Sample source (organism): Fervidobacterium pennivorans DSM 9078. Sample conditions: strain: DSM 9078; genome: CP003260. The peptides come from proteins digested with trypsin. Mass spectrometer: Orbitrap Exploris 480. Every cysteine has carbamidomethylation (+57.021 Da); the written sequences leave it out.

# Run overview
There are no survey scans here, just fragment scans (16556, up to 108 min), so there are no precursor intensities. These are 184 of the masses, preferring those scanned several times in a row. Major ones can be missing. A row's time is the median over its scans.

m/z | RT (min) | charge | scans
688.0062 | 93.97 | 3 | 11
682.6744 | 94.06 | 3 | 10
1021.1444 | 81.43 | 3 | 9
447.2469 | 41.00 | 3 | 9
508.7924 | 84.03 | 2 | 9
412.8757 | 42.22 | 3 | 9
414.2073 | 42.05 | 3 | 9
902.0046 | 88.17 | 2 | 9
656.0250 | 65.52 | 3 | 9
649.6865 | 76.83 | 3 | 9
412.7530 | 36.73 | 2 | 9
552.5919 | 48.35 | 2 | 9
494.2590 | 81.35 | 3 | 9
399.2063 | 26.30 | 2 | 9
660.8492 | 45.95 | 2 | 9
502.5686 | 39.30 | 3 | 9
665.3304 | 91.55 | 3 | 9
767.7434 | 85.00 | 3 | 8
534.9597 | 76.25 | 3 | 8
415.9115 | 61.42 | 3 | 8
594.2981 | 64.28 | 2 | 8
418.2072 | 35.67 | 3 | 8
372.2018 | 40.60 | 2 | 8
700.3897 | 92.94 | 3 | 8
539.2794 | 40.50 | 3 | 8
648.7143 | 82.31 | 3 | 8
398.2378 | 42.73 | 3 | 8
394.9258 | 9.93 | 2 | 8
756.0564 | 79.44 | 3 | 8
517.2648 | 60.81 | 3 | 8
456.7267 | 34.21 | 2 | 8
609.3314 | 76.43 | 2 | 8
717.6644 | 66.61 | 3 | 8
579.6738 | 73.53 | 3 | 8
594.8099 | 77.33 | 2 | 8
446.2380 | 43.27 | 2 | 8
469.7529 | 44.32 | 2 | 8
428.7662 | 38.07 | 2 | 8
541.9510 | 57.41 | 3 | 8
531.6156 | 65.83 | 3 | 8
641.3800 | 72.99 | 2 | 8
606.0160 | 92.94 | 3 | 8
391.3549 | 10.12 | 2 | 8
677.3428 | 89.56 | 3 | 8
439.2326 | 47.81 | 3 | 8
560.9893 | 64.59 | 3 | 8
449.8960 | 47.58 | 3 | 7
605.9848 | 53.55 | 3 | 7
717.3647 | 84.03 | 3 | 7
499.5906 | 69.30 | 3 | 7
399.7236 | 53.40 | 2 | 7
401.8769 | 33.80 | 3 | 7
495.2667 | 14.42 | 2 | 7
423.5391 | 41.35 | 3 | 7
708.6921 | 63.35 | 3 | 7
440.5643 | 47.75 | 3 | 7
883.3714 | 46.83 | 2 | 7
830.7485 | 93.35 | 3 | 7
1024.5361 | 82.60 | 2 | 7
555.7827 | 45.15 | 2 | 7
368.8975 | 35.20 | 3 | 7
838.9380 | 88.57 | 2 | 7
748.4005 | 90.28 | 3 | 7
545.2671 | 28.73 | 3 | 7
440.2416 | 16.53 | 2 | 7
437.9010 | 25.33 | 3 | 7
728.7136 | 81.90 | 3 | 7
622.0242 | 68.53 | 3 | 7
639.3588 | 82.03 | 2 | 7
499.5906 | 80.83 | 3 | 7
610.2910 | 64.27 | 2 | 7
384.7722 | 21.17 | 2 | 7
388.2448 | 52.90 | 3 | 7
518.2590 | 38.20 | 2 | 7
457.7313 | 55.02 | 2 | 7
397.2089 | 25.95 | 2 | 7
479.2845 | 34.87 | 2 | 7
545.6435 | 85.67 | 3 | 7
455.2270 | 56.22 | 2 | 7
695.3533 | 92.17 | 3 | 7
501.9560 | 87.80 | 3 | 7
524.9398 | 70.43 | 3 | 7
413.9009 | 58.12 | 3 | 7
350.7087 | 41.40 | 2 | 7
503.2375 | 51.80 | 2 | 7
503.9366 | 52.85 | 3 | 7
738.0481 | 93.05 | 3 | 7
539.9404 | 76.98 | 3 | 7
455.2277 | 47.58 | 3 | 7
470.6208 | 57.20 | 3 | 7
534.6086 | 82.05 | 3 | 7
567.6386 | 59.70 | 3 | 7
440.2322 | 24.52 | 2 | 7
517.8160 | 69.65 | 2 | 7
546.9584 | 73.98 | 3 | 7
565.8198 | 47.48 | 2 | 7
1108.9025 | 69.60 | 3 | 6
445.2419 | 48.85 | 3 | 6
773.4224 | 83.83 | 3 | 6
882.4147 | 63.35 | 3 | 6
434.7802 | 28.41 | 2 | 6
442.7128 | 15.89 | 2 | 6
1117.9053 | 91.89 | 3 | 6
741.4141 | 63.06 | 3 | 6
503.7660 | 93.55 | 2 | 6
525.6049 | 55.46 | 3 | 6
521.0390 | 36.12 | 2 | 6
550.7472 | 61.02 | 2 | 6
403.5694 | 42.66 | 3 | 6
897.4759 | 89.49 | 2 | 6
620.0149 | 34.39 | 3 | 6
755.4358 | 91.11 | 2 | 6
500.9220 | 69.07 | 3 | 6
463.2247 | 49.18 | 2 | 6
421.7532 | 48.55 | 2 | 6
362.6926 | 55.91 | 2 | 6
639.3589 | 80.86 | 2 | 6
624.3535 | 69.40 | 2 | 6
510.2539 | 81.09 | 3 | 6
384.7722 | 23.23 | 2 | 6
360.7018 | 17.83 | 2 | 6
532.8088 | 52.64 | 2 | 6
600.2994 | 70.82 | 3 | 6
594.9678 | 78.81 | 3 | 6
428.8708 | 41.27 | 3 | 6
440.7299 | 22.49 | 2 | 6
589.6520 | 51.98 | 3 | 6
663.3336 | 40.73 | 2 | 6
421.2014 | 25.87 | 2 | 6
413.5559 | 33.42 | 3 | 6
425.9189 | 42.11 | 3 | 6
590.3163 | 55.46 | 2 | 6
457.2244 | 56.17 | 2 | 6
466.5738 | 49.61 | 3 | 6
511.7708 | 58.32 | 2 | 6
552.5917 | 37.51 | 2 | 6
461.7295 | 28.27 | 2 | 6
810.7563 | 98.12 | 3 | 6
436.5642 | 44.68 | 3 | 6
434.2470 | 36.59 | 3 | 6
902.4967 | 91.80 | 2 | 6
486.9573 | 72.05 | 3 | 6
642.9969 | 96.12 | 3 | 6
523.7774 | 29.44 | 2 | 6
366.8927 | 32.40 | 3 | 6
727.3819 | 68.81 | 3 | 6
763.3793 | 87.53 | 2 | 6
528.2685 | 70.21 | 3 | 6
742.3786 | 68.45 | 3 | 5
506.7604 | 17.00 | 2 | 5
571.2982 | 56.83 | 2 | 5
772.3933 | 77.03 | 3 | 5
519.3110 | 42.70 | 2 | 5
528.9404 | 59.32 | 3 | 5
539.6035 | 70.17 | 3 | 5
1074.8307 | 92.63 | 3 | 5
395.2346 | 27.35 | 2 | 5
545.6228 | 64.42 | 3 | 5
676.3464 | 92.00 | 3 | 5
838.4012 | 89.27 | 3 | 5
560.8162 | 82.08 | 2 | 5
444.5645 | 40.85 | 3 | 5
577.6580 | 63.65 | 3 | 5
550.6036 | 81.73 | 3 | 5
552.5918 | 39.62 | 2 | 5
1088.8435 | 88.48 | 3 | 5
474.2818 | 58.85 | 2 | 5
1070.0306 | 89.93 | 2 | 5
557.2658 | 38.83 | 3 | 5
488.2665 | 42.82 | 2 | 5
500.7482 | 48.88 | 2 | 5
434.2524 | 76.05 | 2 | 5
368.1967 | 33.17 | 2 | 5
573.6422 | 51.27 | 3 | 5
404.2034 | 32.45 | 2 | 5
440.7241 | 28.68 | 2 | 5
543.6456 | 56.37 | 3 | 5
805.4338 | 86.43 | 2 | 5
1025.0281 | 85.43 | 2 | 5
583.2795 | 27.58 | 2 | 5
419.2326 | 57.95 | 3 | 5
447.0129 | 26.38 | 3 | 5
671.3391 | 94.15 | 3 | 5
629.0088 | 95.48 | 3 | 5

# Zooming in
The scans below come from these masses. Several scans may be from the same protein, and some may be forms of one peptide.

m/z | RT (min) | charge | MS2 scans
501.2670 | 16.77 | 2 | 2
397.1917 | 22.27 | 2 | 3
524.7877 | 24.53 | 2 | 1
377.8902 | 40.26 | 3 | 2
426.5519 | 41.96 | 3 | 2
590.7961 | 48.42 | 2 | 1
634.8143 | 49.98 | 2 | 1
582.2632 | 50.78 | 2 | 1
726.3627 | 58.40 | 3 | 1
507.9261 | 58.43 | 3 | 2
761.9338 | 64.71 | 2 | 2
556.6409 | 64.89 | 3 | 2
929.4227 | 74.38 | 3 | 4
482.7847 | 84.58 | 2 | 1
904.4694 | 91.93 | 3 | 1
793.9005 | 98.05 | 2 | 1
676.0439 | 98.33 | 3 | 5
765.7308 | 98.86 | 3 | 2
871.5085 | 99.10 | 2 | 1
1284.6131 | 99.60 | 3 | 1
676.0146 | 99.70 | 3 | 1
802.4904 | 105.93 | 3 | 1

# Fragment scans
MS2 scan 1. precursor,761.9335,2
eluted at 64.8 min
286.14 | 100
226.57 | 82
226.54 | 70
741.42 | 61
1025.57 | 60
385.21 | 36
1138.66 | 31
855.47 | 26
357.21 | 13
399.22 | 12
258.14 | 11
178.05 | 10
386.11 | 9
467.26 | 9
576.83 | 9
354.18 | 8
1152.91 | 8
Labelled peaks: y6 = 741.42; y7 +N = 855.47; y9 +GL = 1025.57; y10 +I = 1138.66; b3 +ADV = 286.14; b4 +V = 385.21; a3 = 258.14; a4 = 357.21; int(PQQ) = 354.18; int(PQQL) = 467.26
Shortlist:
1. ADVVIGLNPQQLQK - good
From: ABC transporter periplasmic binding protein, thiB subfamily (Ferpe_0223, H9UA31)

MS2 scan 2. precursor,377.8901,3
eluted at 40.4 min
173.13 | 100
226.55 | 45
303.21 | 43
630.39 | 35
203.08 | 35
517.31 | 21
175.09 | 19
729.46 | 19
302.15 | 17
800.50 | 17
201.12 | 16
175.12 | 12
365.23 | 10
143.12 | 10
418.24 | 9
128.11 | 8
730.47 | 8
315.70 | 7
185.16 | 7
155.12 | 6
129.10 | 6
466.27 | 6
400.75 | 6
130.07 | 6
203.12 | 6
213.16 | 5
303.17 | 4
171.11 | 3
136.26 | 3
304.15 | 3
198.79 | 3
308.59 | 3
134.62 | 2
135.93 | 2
Labelled peaks: y1 +R = 175.12; y2 +K = 303.21; y3 +D = 418.24; y4 +V = 517.31; y5 +L = 630.39; y5^2+ = 315.70; y6 +V = 729.46; y6^2+ = 365.23; y7 +A = 800.50; y7^2+ = 400.75; y8^2+ +M = 466.27; b2 +TV = 201.12; a2 = 173.13; int(AV-28) = 143.12; int(AV) = 171.11; int(MA-28) = 175.09; int(VL-28) = 185.16; int(MA) = 203.08; int(VL) = 213.16; int(VMA) = 302.15
Shortlist:
1. TVMAVLVDKR - firm
From: Iron-only hydrogenase system regulator (Ferpe_0286, H9UA84)

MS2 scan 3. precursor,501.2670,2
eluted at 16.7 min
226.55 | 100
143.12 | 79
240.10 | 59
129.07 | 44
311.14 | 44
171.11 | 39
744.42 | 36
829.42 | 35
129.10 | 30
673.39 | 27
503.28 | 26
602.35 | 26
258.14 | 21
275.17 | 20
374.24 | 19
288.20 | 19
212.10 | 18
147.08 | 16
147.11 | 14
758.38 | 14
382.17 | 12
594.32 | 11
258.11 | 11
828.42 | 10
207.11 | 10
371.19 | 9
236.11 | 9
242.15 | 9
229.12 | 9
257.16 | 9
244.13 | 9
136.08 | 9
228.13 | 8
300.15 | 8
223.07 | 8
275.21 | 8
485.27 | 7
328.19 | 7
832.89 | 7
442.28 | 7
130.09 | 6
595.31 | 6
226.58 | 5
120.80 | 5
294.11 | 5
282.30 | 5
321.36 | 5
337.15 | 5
Labelled peaks: y1 +K = 147.11; y2 +Q = 275.17; y3 +V = 374.24; y4 +E = 503.28; y5 +V = 602.35; y6 +A = 673.39; y7 +A = 744.42; b2 +EQ = 258.11; y1-18 = 129.10; y1-17 = 130.09; y2-18 = 257.16; y2-17 = 258.14; y4-18 = 485.27; y6-18^2+ = 328.19; b2-18 = 240.10; b3-18 = 311.14; b4-18 = 382.17; int(AAV) = 242.15; int(AVE) = 300.15; int(AAVE) = 371.19
Shortlist:
1. EQAAVEVQK - firm
From: Iron-only hydrogenase system regulator (Ferpe_0286, H9UA84)

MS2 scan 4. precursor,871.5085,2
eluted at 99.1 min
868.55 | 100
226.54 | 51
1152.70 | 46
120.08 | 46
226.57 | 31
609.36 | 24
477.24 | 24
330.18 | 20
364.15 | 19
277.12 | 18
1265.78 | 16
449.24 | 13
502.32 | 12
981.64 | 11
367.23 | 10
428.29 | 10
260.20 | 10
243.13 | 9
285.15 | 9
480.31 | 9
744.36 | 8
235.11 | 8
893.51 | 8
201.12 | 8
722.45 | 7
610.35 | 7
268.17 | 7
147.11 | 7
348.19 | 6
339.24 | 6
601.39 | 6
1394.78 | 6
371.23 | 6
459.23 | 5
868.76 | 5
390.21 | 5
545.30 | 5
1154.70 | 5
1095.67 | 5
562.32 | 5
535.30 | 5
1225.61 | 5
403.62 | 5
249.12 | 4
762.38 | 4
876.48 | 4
Labelled peaks: y1 +K = 147.11; y2 +I = 260.20; y4 +LE = 502.32; y5 +V = 601.39; y8 +PGI = 868.55; y9 +I = 981.64; y10 +N = 1095.67; y11 +G = 1152.70; y12 +I = 1265.78; b2 +LS = 201.12; b3 +F = 348.19; b4 +E = 477.24; y3-18 = 371.23; b3-18 = 330.18; b4-18 = 459.23; b7-17 = 744.36; a4 = 449.24; int(SF) = 235.11; int(EI) = 243.13; int(FE-28) = 249.12; int(IPG) = 268.17; int(FE) = 277.12; int(IGN) = 285.15; int(SFE) = 364.15; int(PGIV) = 367.23; int(FEI) = 390.21; int(PGIVLE) = 609.36; imm. F = 120.08
Shortlist:
1. LSFEIGNIPGIVLEIK - firm
From: Lipoprotein (Ferpe_0451, H9UAP8)

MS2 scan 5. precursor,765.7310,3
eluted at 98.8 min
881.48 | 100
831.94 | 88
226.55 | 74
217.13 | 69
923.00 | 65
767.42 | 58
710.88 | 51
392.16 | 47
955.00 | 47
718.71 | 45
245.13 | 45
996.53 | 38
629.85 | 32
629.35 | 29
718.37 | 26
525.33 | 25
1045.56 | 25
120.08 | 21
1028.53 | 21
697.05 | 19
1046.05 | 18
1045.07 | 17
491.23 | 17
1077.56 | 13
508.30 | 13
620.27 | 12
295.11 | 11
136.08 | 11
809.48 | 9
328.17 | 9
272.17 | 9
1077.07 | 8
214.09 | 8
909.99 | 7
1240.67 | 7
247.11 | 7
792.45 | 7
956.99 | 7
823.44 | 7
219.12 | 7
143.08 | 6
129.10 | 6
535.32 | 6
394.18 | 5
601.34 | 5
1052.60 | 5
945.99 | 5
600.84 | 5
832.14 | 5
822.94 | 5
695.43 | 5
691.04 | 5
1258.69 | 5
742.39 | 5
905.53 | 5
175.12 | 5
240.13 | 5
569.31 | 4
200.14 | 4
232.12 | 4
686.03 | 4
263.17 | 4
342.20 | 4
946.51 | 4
Labelled peaks: y1 +R = 175.12; y2 +P = 272.17; y4 +PR = 525.33; y4^2+ = 263.17; y6 +AV = 695.43; y7 +N = 809.48; y9^2+ +FI = 535.32; y10^2+ +M = 600.84; y11^2+ +G = 629.35; y12^2+ +Y = 710.88; y13^2+ +L = 767.42; y14^2+ +E = 831.94; y15^2+ +V = 881.48; y16^2+ +M(+15.99) = 955.00; y17^2+ +F = 1028.53; y17^3+ = 686.03; y18^2+ +P = 1077.07; y18^3+ = 718.37; b2 +AA = 143.08; b3 +P = 240.13; y4-17 = 508.30; y7-17 = 792.45; y8-17 = 905.53; y9-17 = 1052.60; y11-17 = 1240.67; y14-18^2+ = 822.94; y16-64^2+ = 923.00; y16-18^2+ = 945.99; y17-64^2+ = 996.53; int(PF-28) = 217.13; int(M(+15.99)V-28) = 219.12; int(PF) = 245.13; int(M(+15.99)V) = 247.11; int(FM(+15.99)) = 295.11; int(PFM(+15.99)) = 392.16; int(FM(+15.99)V) = 394.18; int(PFM(+15.99)V) = 491.23; int(PFM(+15.99)VE) = 620.27; imm. F = 120.08; imm. Y = 136.08; y10^2+ iso1 = 601.34; y11^2+ iso1 = 629.85; y18^3+ iso1 = 718.71; y14-18^2+ iso1 = 823.44; y18^2+ iso1 = 1077.56
Shortlist:
1. AAPFM(+15.99)VELYGMFINAVPRPR - firm
From: Carbohydrate ABC transporter substrate-binding protein, CUT1 family (Ferpe_0504, H9UAU9)

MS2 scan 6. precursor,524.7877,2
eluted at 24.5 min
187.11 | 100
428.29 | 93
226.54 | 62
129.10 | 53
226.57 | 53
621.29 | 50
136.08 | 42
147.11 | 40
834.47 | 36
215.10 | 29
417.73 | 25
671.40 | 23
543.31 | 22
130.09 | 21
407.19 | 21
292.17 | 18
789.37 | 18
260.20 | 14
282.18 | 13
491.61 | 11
Labelled peaks: y1 +K = 147.11; y2 +L = 260.20; y4 +PA = 428.29; y5 +D = 543.31; y6 +K = 671.40; y7 +Y = 834.47; b2 +DV = 215.10; b5 +YKD = 621.29; b7 +PA = 789.37; y1-18 = 129.10; y1-17 = 130.09; a2 = 187.11; int(PAL) = 282.18; int(YK) = 292.17; int(YKD) = 407.19; imm. Y = 136.08
Shortlist:
1. DVYKDPALK - firm
From: Carbohydrate ABC transporter substrate-binding protein, CUT1 family (Ferpe_0504, H9UAU9)

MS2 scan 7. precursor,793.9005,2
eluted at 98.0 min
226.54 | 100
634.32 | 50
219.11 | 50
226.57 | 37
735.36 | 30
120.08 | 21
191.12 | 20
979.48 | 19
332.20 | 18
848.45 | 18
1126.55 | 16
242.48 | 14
Labelled peaks: y5 = 634.32; y6 +T = 735.36; y7 +L = 848.45; y8 +M = 979.48; y9 +F = 1126.55; b2 +AF = 219.11; b3 +I = 332.20; a2 = 191.12; imm. F = 120.08
Shortlist:
1. AFIEFMLTPDFQK - firm
From: ABC transporter periplasmic binding protein, thiB subfamily (Ferpe_0223, H9UA31)

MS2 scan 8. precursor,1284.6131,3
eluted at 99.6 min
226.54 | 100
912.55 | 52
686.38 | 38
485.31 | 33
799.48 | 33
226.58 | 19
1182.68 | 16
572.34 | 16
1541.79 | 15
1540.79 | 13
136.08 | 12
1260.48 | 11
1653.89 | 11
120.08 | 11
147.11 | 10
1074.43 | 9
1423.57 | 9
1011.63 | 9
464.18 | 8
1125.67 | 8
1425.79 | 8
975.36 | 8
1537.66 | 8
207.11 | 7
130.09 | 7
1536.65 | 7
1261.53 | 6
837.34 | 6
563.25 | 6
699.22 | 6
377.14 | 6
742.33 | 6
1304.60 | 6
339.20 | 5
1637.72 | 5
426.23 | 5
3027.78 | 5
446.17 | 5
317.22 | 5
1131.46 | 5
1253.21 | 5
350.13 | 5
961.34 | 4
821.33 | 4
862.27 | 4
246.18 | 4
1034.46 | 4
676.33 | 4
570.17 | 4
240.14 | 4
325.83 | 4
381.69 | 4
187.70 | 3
Labelled peaks: y1 +K = 147.11; y2 +V = 246.18; y3 +A = 317.22; y5 +PA = 485.31; y6 +S = 572.34; y7 +N = 686.38; y8 +I = 799.48; y9 +I = 912.55; y10 +V = 1011.63; y11 +N = 1125.67; y12 +G = 1182.68; y14 +DQ = 1425.79; y15 +D = 1540.79; y16 +L = 1653.89; b3 +YEG = 350.13; b7 = 837.34; b9 +FM(+15.99) = 1131.46; b10 +E = 1260.48; b11 +Y = 1423.57; b12 +L = 1536.65; y1-17 = 130.09; int(PAA) = 240.14; int(PAAV) = 339.20; imm. F = 120.08; imm. Y = 136.08; b12 iso1 = 1537.66; y15 iso1 = 1541.79
Shortlist:
1. YEGLVCDFM(+15.99)EYLVSFGGDVLDDQGNVIINSPAAVK at M+1 - firm
From: Carbohydrate ABC transporter substrate-binding protein, CUT1 family (Ferpe_0504, H9UAU9)

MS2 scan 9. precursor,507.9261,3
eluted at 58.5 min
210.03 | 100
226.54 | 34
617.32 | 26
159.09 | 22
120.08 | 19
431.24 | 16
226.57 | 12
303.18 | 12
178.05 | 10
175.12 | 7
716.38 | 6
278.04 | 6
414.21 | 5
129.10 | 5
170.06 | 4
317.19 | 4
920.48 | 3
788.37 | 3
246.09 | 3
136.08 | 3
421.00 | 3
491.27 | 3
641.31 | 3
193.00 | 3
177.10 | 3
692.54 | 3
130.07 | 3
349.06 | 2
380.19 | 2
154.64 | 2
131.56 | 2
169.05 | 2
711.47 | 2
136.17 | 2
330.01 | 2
Labelled peaks: y1 +R = 175.12; y3 +GA = 303.18; y4 +Q = 431.24; y5 +W = 617.32; y6 +V = 716.38; y8 +GF = 920.48; y4-17 = 414.21; b6-18 = 641.31; b7-18 = 788.37; imm. F = 120.08; imm. W = 159.09
Shortlist:
1. EKNMVGFVWQGAR - firm
From: Carbohydrate ABC transporter substrate-binding protein, CUT1 family (Ferpe_0504, H9UAU9)

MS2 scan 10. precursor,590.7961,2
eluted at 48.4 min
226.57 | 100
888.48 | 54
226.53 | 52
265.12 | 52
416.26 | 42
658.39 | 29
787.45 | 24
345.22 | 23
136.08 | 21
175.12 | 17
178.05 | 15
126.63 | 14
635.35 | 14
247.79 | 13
Labelled peaks: y1 +R = 175.12; y3 +GI = 345.22; y4 +A = 416.26; y6 +EI = 658.39; y8 +TE = 888.48; a2 = 265.12; imm. Y = 136.08
Shortlist:
1. EYTEEIAGIR - firm
From: PrcB C-terminal domain-containing protein (Ferpe_1565, H9UDN9)

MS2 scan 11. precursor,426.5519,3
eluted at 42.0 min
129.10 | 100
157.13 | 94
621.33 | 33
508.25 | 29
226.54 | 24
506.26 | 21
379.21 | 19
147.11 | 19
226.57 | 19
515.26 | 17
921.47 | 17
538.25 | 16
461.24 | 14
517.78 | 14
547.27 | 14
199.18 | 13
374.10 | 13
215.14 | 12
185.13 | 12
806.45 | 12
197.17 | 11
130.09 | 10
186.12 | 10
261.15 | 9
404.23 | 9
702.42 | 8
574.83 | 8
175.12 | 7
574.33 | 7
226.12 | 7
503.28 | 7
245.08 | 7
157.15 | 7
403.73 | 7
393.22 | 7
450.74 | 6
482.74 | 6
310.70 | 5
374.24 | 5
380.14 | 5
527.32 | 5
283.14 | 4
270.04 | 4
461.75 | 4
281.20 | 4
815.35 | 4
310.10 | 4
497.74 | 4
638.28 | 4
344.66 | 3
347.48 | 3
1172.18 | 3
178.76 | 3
Labelled peaks: y1 +K = 147.11; y2 +N = 261.15; y3 +L = 374.24; y4 +E = 503.28; y6 +AK = 702.42; y8^2+ +DM(+15.99) = 482.74; y9^2+ +E = 547.27; b2 +AI = 185.13; y1-18 = 129.10; y1-17 = 130.09; y8-64^2+ = 450.74; y9-64^2+ = 515.26; y9-18^2+ = 538.25; a2 = 157.13
Shortlist:
1. AIEDM(+15.99)AKELNK - firm
From: Carbohydrate ABC transporter substrate-binding protein, CUT1 family (Ferpe_0504, H9UAU9)
Likely also present: KLLDGKLEGFR, charge 3, m/z 425.92; its peaks: y1 = 175.12; y3 = 379.21; y4 = 508.25; y5 = 621.33; y7 = 806.45; y8 = 921.47

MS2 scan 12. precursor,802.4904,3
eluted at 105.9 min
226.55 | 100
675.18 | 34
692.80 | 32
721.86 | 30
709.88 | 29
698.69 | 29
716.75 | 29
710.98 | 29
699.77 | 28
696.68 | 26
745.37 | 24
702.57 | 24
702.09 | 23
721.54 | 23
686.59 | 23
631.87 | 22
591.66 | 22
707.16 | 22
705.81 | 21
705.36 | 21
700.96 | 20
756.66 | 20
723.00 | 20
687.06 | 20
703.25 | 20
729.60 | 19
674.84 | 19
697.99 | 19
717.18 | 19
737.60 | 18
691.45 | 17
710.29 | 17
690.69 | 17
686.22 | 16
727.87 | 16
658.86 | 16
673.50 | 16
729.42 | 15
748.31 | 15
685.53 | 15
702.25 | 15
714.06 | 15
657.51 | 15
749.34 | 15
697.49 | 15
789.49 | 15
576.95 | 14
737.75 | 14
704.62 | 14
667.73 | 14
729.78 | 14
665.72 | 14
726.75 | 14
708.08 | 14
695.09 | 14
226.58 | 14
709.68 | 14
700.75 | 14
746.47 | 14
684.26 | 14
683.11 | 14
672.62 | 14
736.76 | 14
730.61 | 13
Labelled peaks: nothing assigned
Shortlist: no peptide assigned

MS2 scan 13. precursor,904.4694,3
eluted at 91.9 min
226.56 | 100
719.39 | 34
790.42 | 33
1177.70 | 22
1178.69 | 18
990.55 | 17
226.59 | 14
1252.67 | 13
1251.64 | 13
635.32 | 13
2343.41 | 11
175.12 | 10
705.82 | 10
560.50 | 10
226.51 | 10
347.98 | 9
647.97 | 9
Labelled peaks: y1 +R = 175.12; y6 = 719.39; y7 +A = 790.42; y9 +SL = 990.55; y11 +NF = 1251.64
Shortlist:
1. IYNAQVFQTAGAPVNFSLAGPYQVR - tentative
From: Outer membrane protein/protective antigen OMA87 (Ferpe_1009, H9UC75), if the peptide is right

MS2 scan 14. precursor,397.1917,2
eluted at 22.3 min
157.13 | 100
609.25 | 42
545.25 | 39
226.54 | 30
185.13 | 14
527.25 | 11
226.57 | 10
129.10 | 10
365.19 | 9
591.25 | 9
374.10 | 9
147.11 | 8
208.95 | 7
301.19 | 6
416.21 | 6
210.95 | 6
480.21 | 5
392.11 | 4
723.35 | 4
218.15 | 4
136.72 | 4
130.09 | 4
Relative to scan 11, this peptide measures about 484.27 Da lighter. The peaks in common include that scan's b2 and y1. Shifted by that mass: scan 11's y6 to 218.15 (y2 here).
Labelled peaks: y1 +K = 147.11; y2 +A = 218.15; y3 +M(+15.99) = 365.19; y4 +D = 480.21; y5 +E = 609.25; b2 +AI = 185.13; y1-18 = 129.10; y1-17 = 130.09; y3-64 = 301.19; y4-64 = 416.21; y5-64 = 545.25; y5-18 = 591.25; a2 = 157.13; int(EDM(+15.99)-18) = 374.10; int(EDM(+15.99)) = 392.11
Shortlist:
1. AIEDM(+15.99)AK - firm
From: Carbohydrate ABC transporter substrate-binding protein, CUT1 family (Ferpe_0504, H9UAU9)

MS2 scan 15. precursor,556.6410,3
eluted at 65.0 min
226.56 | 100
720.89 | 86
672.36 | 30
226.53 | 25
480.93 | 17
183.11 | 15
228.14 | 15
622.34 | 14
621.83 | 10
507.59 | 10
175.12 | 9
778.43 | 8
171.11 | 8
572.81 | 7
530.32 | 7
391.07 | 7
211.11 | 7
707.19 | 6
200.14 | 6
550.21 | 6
Labelled peaks: y1 +R = 175.12; y4 +EIL = 530.32; y10^2+ = 621.83; y11^2+ +T = 672.36; y12^2+ +P = 720.89; y12^3+ = 480.93; b2 +LN = 228.14; b2-17 = 211.11; a2 = 200.14; y10^2+ iso1 = 622.34
Shortlist:
1. LNPTVNDRLDEILR - good
From: ABC transporter periplasmic binding protein, thiB subfamily (Ferpe_0223, H9UA31)

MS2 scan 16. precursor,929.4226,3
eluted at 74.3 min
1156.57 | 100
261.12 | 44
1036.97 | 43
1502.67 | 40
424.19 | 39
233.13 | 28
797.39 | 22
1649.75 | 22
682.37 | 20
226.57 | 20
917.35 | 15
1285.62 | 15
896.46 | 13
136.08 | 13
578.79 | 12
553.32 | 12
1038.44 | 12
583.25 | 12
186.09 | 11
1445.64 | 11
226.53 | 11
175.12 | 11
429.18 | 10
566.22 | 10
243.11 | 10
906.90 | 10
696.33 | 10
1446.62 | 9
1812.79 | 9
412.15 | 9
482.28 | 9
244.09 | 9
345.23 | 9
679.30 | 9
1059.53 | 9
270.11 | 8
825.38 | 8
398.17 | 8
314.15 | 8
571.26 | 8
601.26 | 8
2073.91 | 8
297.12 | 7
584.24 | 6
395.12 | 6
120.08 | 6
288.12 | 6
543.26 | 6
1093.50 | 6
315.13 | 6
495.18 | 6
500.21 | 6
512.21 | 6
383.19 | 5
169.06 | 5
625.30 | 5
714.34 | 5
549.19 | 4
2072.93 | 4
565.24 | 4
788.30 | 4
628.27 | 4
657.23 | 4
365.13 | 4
Labelled peaks: y1 +R = 175.12; y3 +AV = 345.23; y4 +H = 482.28; y5 +A = 553.32; y6 +E = 682.37; y7 +D = 797.39; y8 +V = 896.46; y9 +Y = 1059.53; y10 +P = 1156.57; y10^2+ = 578.79; y11 +E = 1285.62; y12 +C = 1445.64; y13 +G = 1502.67; y14 +F = 1649.75; y14^2+ = 825.38; y15 +Y = 1812.79; y15^2+ = 906.90; y17 +PY = 2072.93; y17^2+ = 1036.97; y18^2+ +I = 1093.50; b2 +AN = 186.09; b3 +Q = 314.15; b4 +D = 429.18; b5 +A = 500.21; b6 +T = 601.26; b7 +I = 714.34; y4-17^2+ = 233.13; b2-17 = 169.06; b3-17 = 297.12; b4-17 = 412.15; b6-18 = 583.25; b6-17 = 584.24; b7-18 = 696.33; int(NQ) = 243.11; int(QD) = 244.09; int(PY) = 261.12; int(DAT-18) = 270.11; int(DAT) = 288.12; int(QDA) = 315.13; int(FGC) = 365.13; int(PYY) = 424.19; int(PYYF) = 571.26; int(PYYFG) = 628.27; int(PYYFGC) = 788.30; imm. F = 120.08; imm. Y = 136.08
Shortlist:
1. ANQDATIPYYFGCEPYVDEAHAVR - firm
From: Lipoprotein (Ferpe_0451, H9UAP8)

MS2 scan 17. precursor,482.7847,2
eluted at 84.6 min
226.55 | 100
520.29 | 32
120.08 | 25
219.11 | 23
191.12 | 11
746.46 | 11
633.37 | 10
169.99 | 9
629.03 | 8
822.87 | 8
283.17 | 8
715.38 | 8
Labelled peaks: y4 = 520.29; y5 +L = 633.37; y6 +L = 746.46; b2 +FA = 219.11; a2 = 191.12; imm. F = 120.08
Shortlist:
1. FALLPFTR - good
From: phosphoribosylamine--glycine ligase (Ferpe_1968, H9UES3)

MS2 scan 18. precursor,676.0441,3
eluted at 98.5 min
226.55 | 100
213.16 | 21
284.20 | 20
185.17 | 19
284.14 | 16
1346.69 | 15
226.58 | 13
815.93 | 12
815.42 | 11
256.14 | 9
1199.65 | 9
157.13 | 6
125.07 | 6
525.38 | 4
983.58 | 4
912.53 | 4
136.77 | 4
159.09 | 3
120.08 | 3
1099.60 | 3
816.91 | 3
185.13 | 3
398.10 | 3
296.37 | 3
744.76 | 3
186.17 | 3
Labelled peaks: y7 = 912.53; y8 +A = 983.58; y10 +TD = 1199.65; y11 +F = 1346.69; y13^2+ +PW = 815.42; b2 +IV = 213.16; b3 +A = 284.20; a2 = 185.17; imm. F = 120.08; imm. W = 159.09; a2 iso1 = 186.17; y13^2+ iso1 = 815.93
Shortlist:
1. IVAIPWFTDAGLLYYRK - good
From: Carbohydrate ABC transporter substrate-binding protein, CUT1 family (Ferpe_0504, H9UAU9)

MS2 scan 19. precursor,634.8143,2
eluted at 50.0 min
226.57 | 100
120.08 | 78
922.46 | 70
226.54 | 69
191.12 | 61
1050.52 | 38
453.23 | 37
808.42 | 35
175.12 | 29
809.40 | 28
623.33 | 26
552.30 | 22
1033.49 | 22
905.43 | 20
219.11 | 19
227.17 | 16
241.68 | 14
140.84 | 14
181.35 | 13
Labelled peaks: y1 +R = 175.12; y3 +FM = 453.23; y4 +V = 552.30; y5 +A = 623.33; y7 +GQ = 808.42; y8 +N = 922.46; y9 +Q = 1050.52; b2 +AF = 219.11; y8-17 = 905.43; y9-17 = 1033.49; a2 = 191.12; imm. F = 120.08
Shortlist:
1. AFQNGQAVFMR - firm
From: Carbohydrate ABC transporter substrate-binding protein, CUT1 family (Ferpe_0504, H9UAU9)

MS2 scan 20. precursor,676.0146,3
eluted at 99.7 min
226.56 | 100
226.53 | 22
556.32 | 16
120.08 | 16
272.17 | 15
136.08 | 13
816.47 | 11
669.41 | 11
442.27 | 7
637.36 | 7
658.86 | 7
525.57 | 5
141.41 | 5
Labelled peaks: y2 +PR = 272.17; y4 +AV = 442.27; y5 +N = 556.32; y6 +I = 669.41; y7 +F = 816.47; imm. F = 120.08; imm. Y = 136.08
Shortlist:
1. AAPFMVELYGMFINAVPR - good
From: Carbohydrate ABC transporter substrate-binding protein, CUT1 family (Ferpe_0504, H9UAU9)

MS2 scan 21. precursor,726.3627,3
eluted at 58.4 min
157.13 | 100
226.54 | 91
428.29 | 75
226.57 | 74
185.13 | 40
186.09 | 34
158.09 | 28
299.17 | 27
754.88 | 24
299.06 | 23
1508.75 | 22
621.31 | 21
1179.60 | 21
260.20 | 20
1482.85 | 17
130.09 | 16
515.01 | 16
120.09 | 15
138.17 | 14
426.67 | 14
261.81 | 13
Labelled peaks: y2 +LK = 260.20; y4 +PA = 428.29; y10 = 1179.60; y13 +PTM = 1508.75; y13^2+ = 754.88; b2 +AI = 185.13; b3 +N = 299.17; y1-17 = 130.09; a2 = 157.13; int(NA-28) = 158.09; int(NA) = 186.09
Shortlist:
1. AINAGQNPTMMDVYKDPALK - good
From: Carbohydrate ABC transporter substrate-binding protein, CUT1 family (Ferpe_0504, H9UAU9)

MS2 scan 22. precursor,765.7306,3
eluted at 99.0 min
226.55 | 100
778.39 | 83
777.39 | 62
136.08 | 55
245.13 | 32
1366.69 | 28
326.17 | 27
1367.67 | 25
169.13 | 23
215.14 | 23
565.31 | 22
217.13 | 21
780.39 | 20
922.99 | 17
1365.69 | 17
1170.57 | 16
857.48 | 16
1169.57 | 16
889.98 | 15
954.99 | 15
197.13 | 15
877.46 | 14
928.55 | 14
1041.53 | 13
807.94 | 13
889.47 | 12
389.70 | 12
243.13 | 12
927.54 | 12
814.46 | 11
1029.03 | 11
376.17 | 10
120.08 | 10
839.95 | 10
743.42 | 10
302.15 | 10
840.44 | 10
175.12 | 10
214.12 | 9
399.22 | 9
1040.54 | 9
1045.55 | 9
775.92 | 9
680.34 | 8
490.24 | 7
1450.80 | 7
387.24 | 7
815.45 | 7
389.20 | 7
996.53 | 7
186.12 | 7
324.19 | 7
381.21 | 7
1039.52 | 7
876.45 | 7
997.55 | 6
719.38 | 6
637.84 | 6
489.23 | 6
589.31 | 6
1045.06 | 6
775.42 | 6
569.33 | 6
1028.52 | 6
The same precursor as scan 5 and at about the same time. A modification may sit on another residue here, which would move the fragments between the two sites. Shared peaks include that scan's y1, y16^2+ and y17^2+.
Labelled peaks: y1 +R = 175.12; y13^2+ = 775.42; y14^2+ +E = 839.95; y15^2+ +V = 889.47; y16^2+ +M = 954.99; y17^2+ +F = 1028.52; y13-64^2+ = 743.42; y14-64^2+ = 807.94; y15-64^2+ = 857.48; y16-64^2+ = 922.99; y17-64^2+ = 996.53; imm. F = 120.08; imm. Y = 136.08; y13^2+ iso1 = 775.92; y15^2+ iso1 = 889.98; y17^2+ iso1 = 1029.03
Shortlist:
1. AAPFMVELYGM(+15.99)FINAVPRPR - good
From: Carbohydrate ABC transporter substrate-binding protein, CUT1 family (Ferpe_0504, H9UAU9)

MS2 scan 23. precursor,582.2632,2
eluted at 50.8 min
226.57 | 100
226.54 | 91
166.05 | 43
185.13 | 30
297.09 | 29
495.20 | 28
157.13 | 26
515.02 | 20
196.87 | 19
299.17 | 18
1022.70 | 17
Relative to scan 21, the neutral mass is about 1013.55 Da lighter. The peaks in common include scan 21's b2 and b3. Shifted by that mass: that scan's y13 to 495.20 (y4 here).
Labelled peaks: y1 +M(+15.99) = 166.05; y2 +M = 297.09; y4 +PT = 495.20; b2 +AI = 185.13; b3 +N = 299.17; a2 = 157.13
Shortlist:
1. AINAGQNPTMM(+15.99) - firm
From: Carbohydrate ABC transporter substrate-binding protein, CUT1 family (Ferpe_0504, H9UAU9)

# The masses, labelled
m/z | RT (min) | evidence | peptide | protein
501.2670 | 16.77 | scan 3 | EQAAVEVQK | Iron-only hydrogenase system regulator (H9UA84)
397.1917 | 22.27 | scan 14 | AIEDM(+15.99)AK | Carbohydrate ABC transporter substrate-binding protein, CUT1 family (H9UAU9)
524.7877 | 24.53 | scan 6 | DVYKDPALK | Carbohydrate ABC transporter substrate-binding protein, CUT1 family (H9UAU9)
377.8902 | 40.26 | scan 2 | TVMAVLVDKR | Iron-only hydrogenase system regulator (H9UA84)
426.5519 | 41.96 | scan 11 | AIEDM(+15.99)AKELNK | Carbohydrate ABC transporter substrate-binding protein, CUT1 family (H9UAU9)
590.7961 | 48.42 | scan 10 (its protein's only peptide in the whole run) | EYTEEIAGIR | PrcB C-terminal domain-containing protein (H9UDN9) (rests on one peptide)
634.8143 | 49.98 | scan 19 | AFQNGQAVFMR | Carbohydrate ABC transporter substrate-binding protein, CUT1 family (H9UAU9)
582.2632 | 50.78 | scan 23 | AINAGQNPTMM(+15.99) | Carbohydrate ABC transporter substrate-binding protein, CUT1 family (H9UAU9)
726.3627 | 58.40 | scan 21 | AINAGQNPTMMDVYKDPALK | Carbohydrate ABC transporter substrate-binding protein, CUT1 family (H9UAU9)
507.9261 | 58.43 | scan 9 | EKNMVGFVWQGAR | Carbohydrate ABC transporter substrate-binding protein, CUT1 family (H9UAU9)
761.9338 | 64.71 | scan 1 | ADVVIGLNPQQLQK | ABC transporter periplasmic binding protein, thiB subfamily (H9UA31)
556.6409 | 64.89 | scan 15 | LNPTVNDRLDEILR | ABC transporter periplasmic binding protein, thiB subfamily (H9UA31)
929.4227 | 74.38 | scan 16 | ANQDATIPYYFGCEPYVDEAHAVR | Lipoprotein (H9UAP8)
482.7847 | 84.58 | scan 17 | FALLPFTR | phosphoribosylamine--glycine ligase (H9UES3)
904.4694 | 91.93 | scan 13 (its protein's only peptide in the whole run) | IYNAQVFQTAGAPVNFSLAGPYQVR (uncertain) | Outer membrane protein/protective antigen OMA87 (H9UC75), if the peptide is right (rests on one peptide)
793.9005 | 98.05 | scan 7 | AFIEFMLTPDFQK | ABC transporter periplasmic binding protein, thiB subfamily (H9UA31)
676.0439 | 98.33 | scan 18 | IVAIPWFTDAGLLYYRK | Carbohydrate ABC transporter substrate-binding protein, CUT1 family (H9UAU9)
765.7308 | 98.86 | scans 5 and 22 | AAPFM(+15.99)VELYGMFINAVPRPR | Carbohydrate ABC transporter substrate-binding protein, CUT1 family (H9UAU9)
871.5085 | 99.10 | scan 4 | LSFEIGNIPGIVLEIK | Lipoprotein (H9UAP8)
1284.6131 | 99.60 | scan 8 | YEGLVCDFM(+15.99)EYLVSFGGDVLDDQGNVIINSPAAVK at M+1 | Carbohydrate ABC transporter substrate-binding protein, CUT1 family (H9UAU9)
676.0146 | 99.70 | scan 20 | AAPFMVELYGMFINAVPR | Carbohydrate ABC transporter substrate-binding protein, CUT1 family (H9UAU9)
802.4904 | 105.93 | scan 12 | unassigned | -

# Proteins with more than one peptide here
- Scans 1, 7 and 15: 3 peptides of ABC transporter periplasmic binding protein, thiB subfamily (Ferpe_0223, H9UA31). These scans cover residues 76-89, 262-274 and 306-319 of its 327 residues.
- Scans 2 and 3: 2 peptides of Iron-only hydrogenase system regulator (Ferpe_0286, H9UA84). These scans cover residues 9-27 of its 89 residues.
- Scans 4 and 16: 2 peptides of Lipoprotein (Ferpe_0451, H9UAP8). These scans cover residues 118-141 and 169-184 of its 191 residues.
- Scans 5, 6, 8, 9, 11, 14, 18, 19, 20, 21, 22 and 23: 11 peptides of Carbohydrate ABC transporter substrate-binding protein, CUT1 family (Ferpe_0504, H9UAU9). These scans cover residues 128-144, 173-220, 250-260, 334-353, 355-374 and 402-412 of its 416 residues.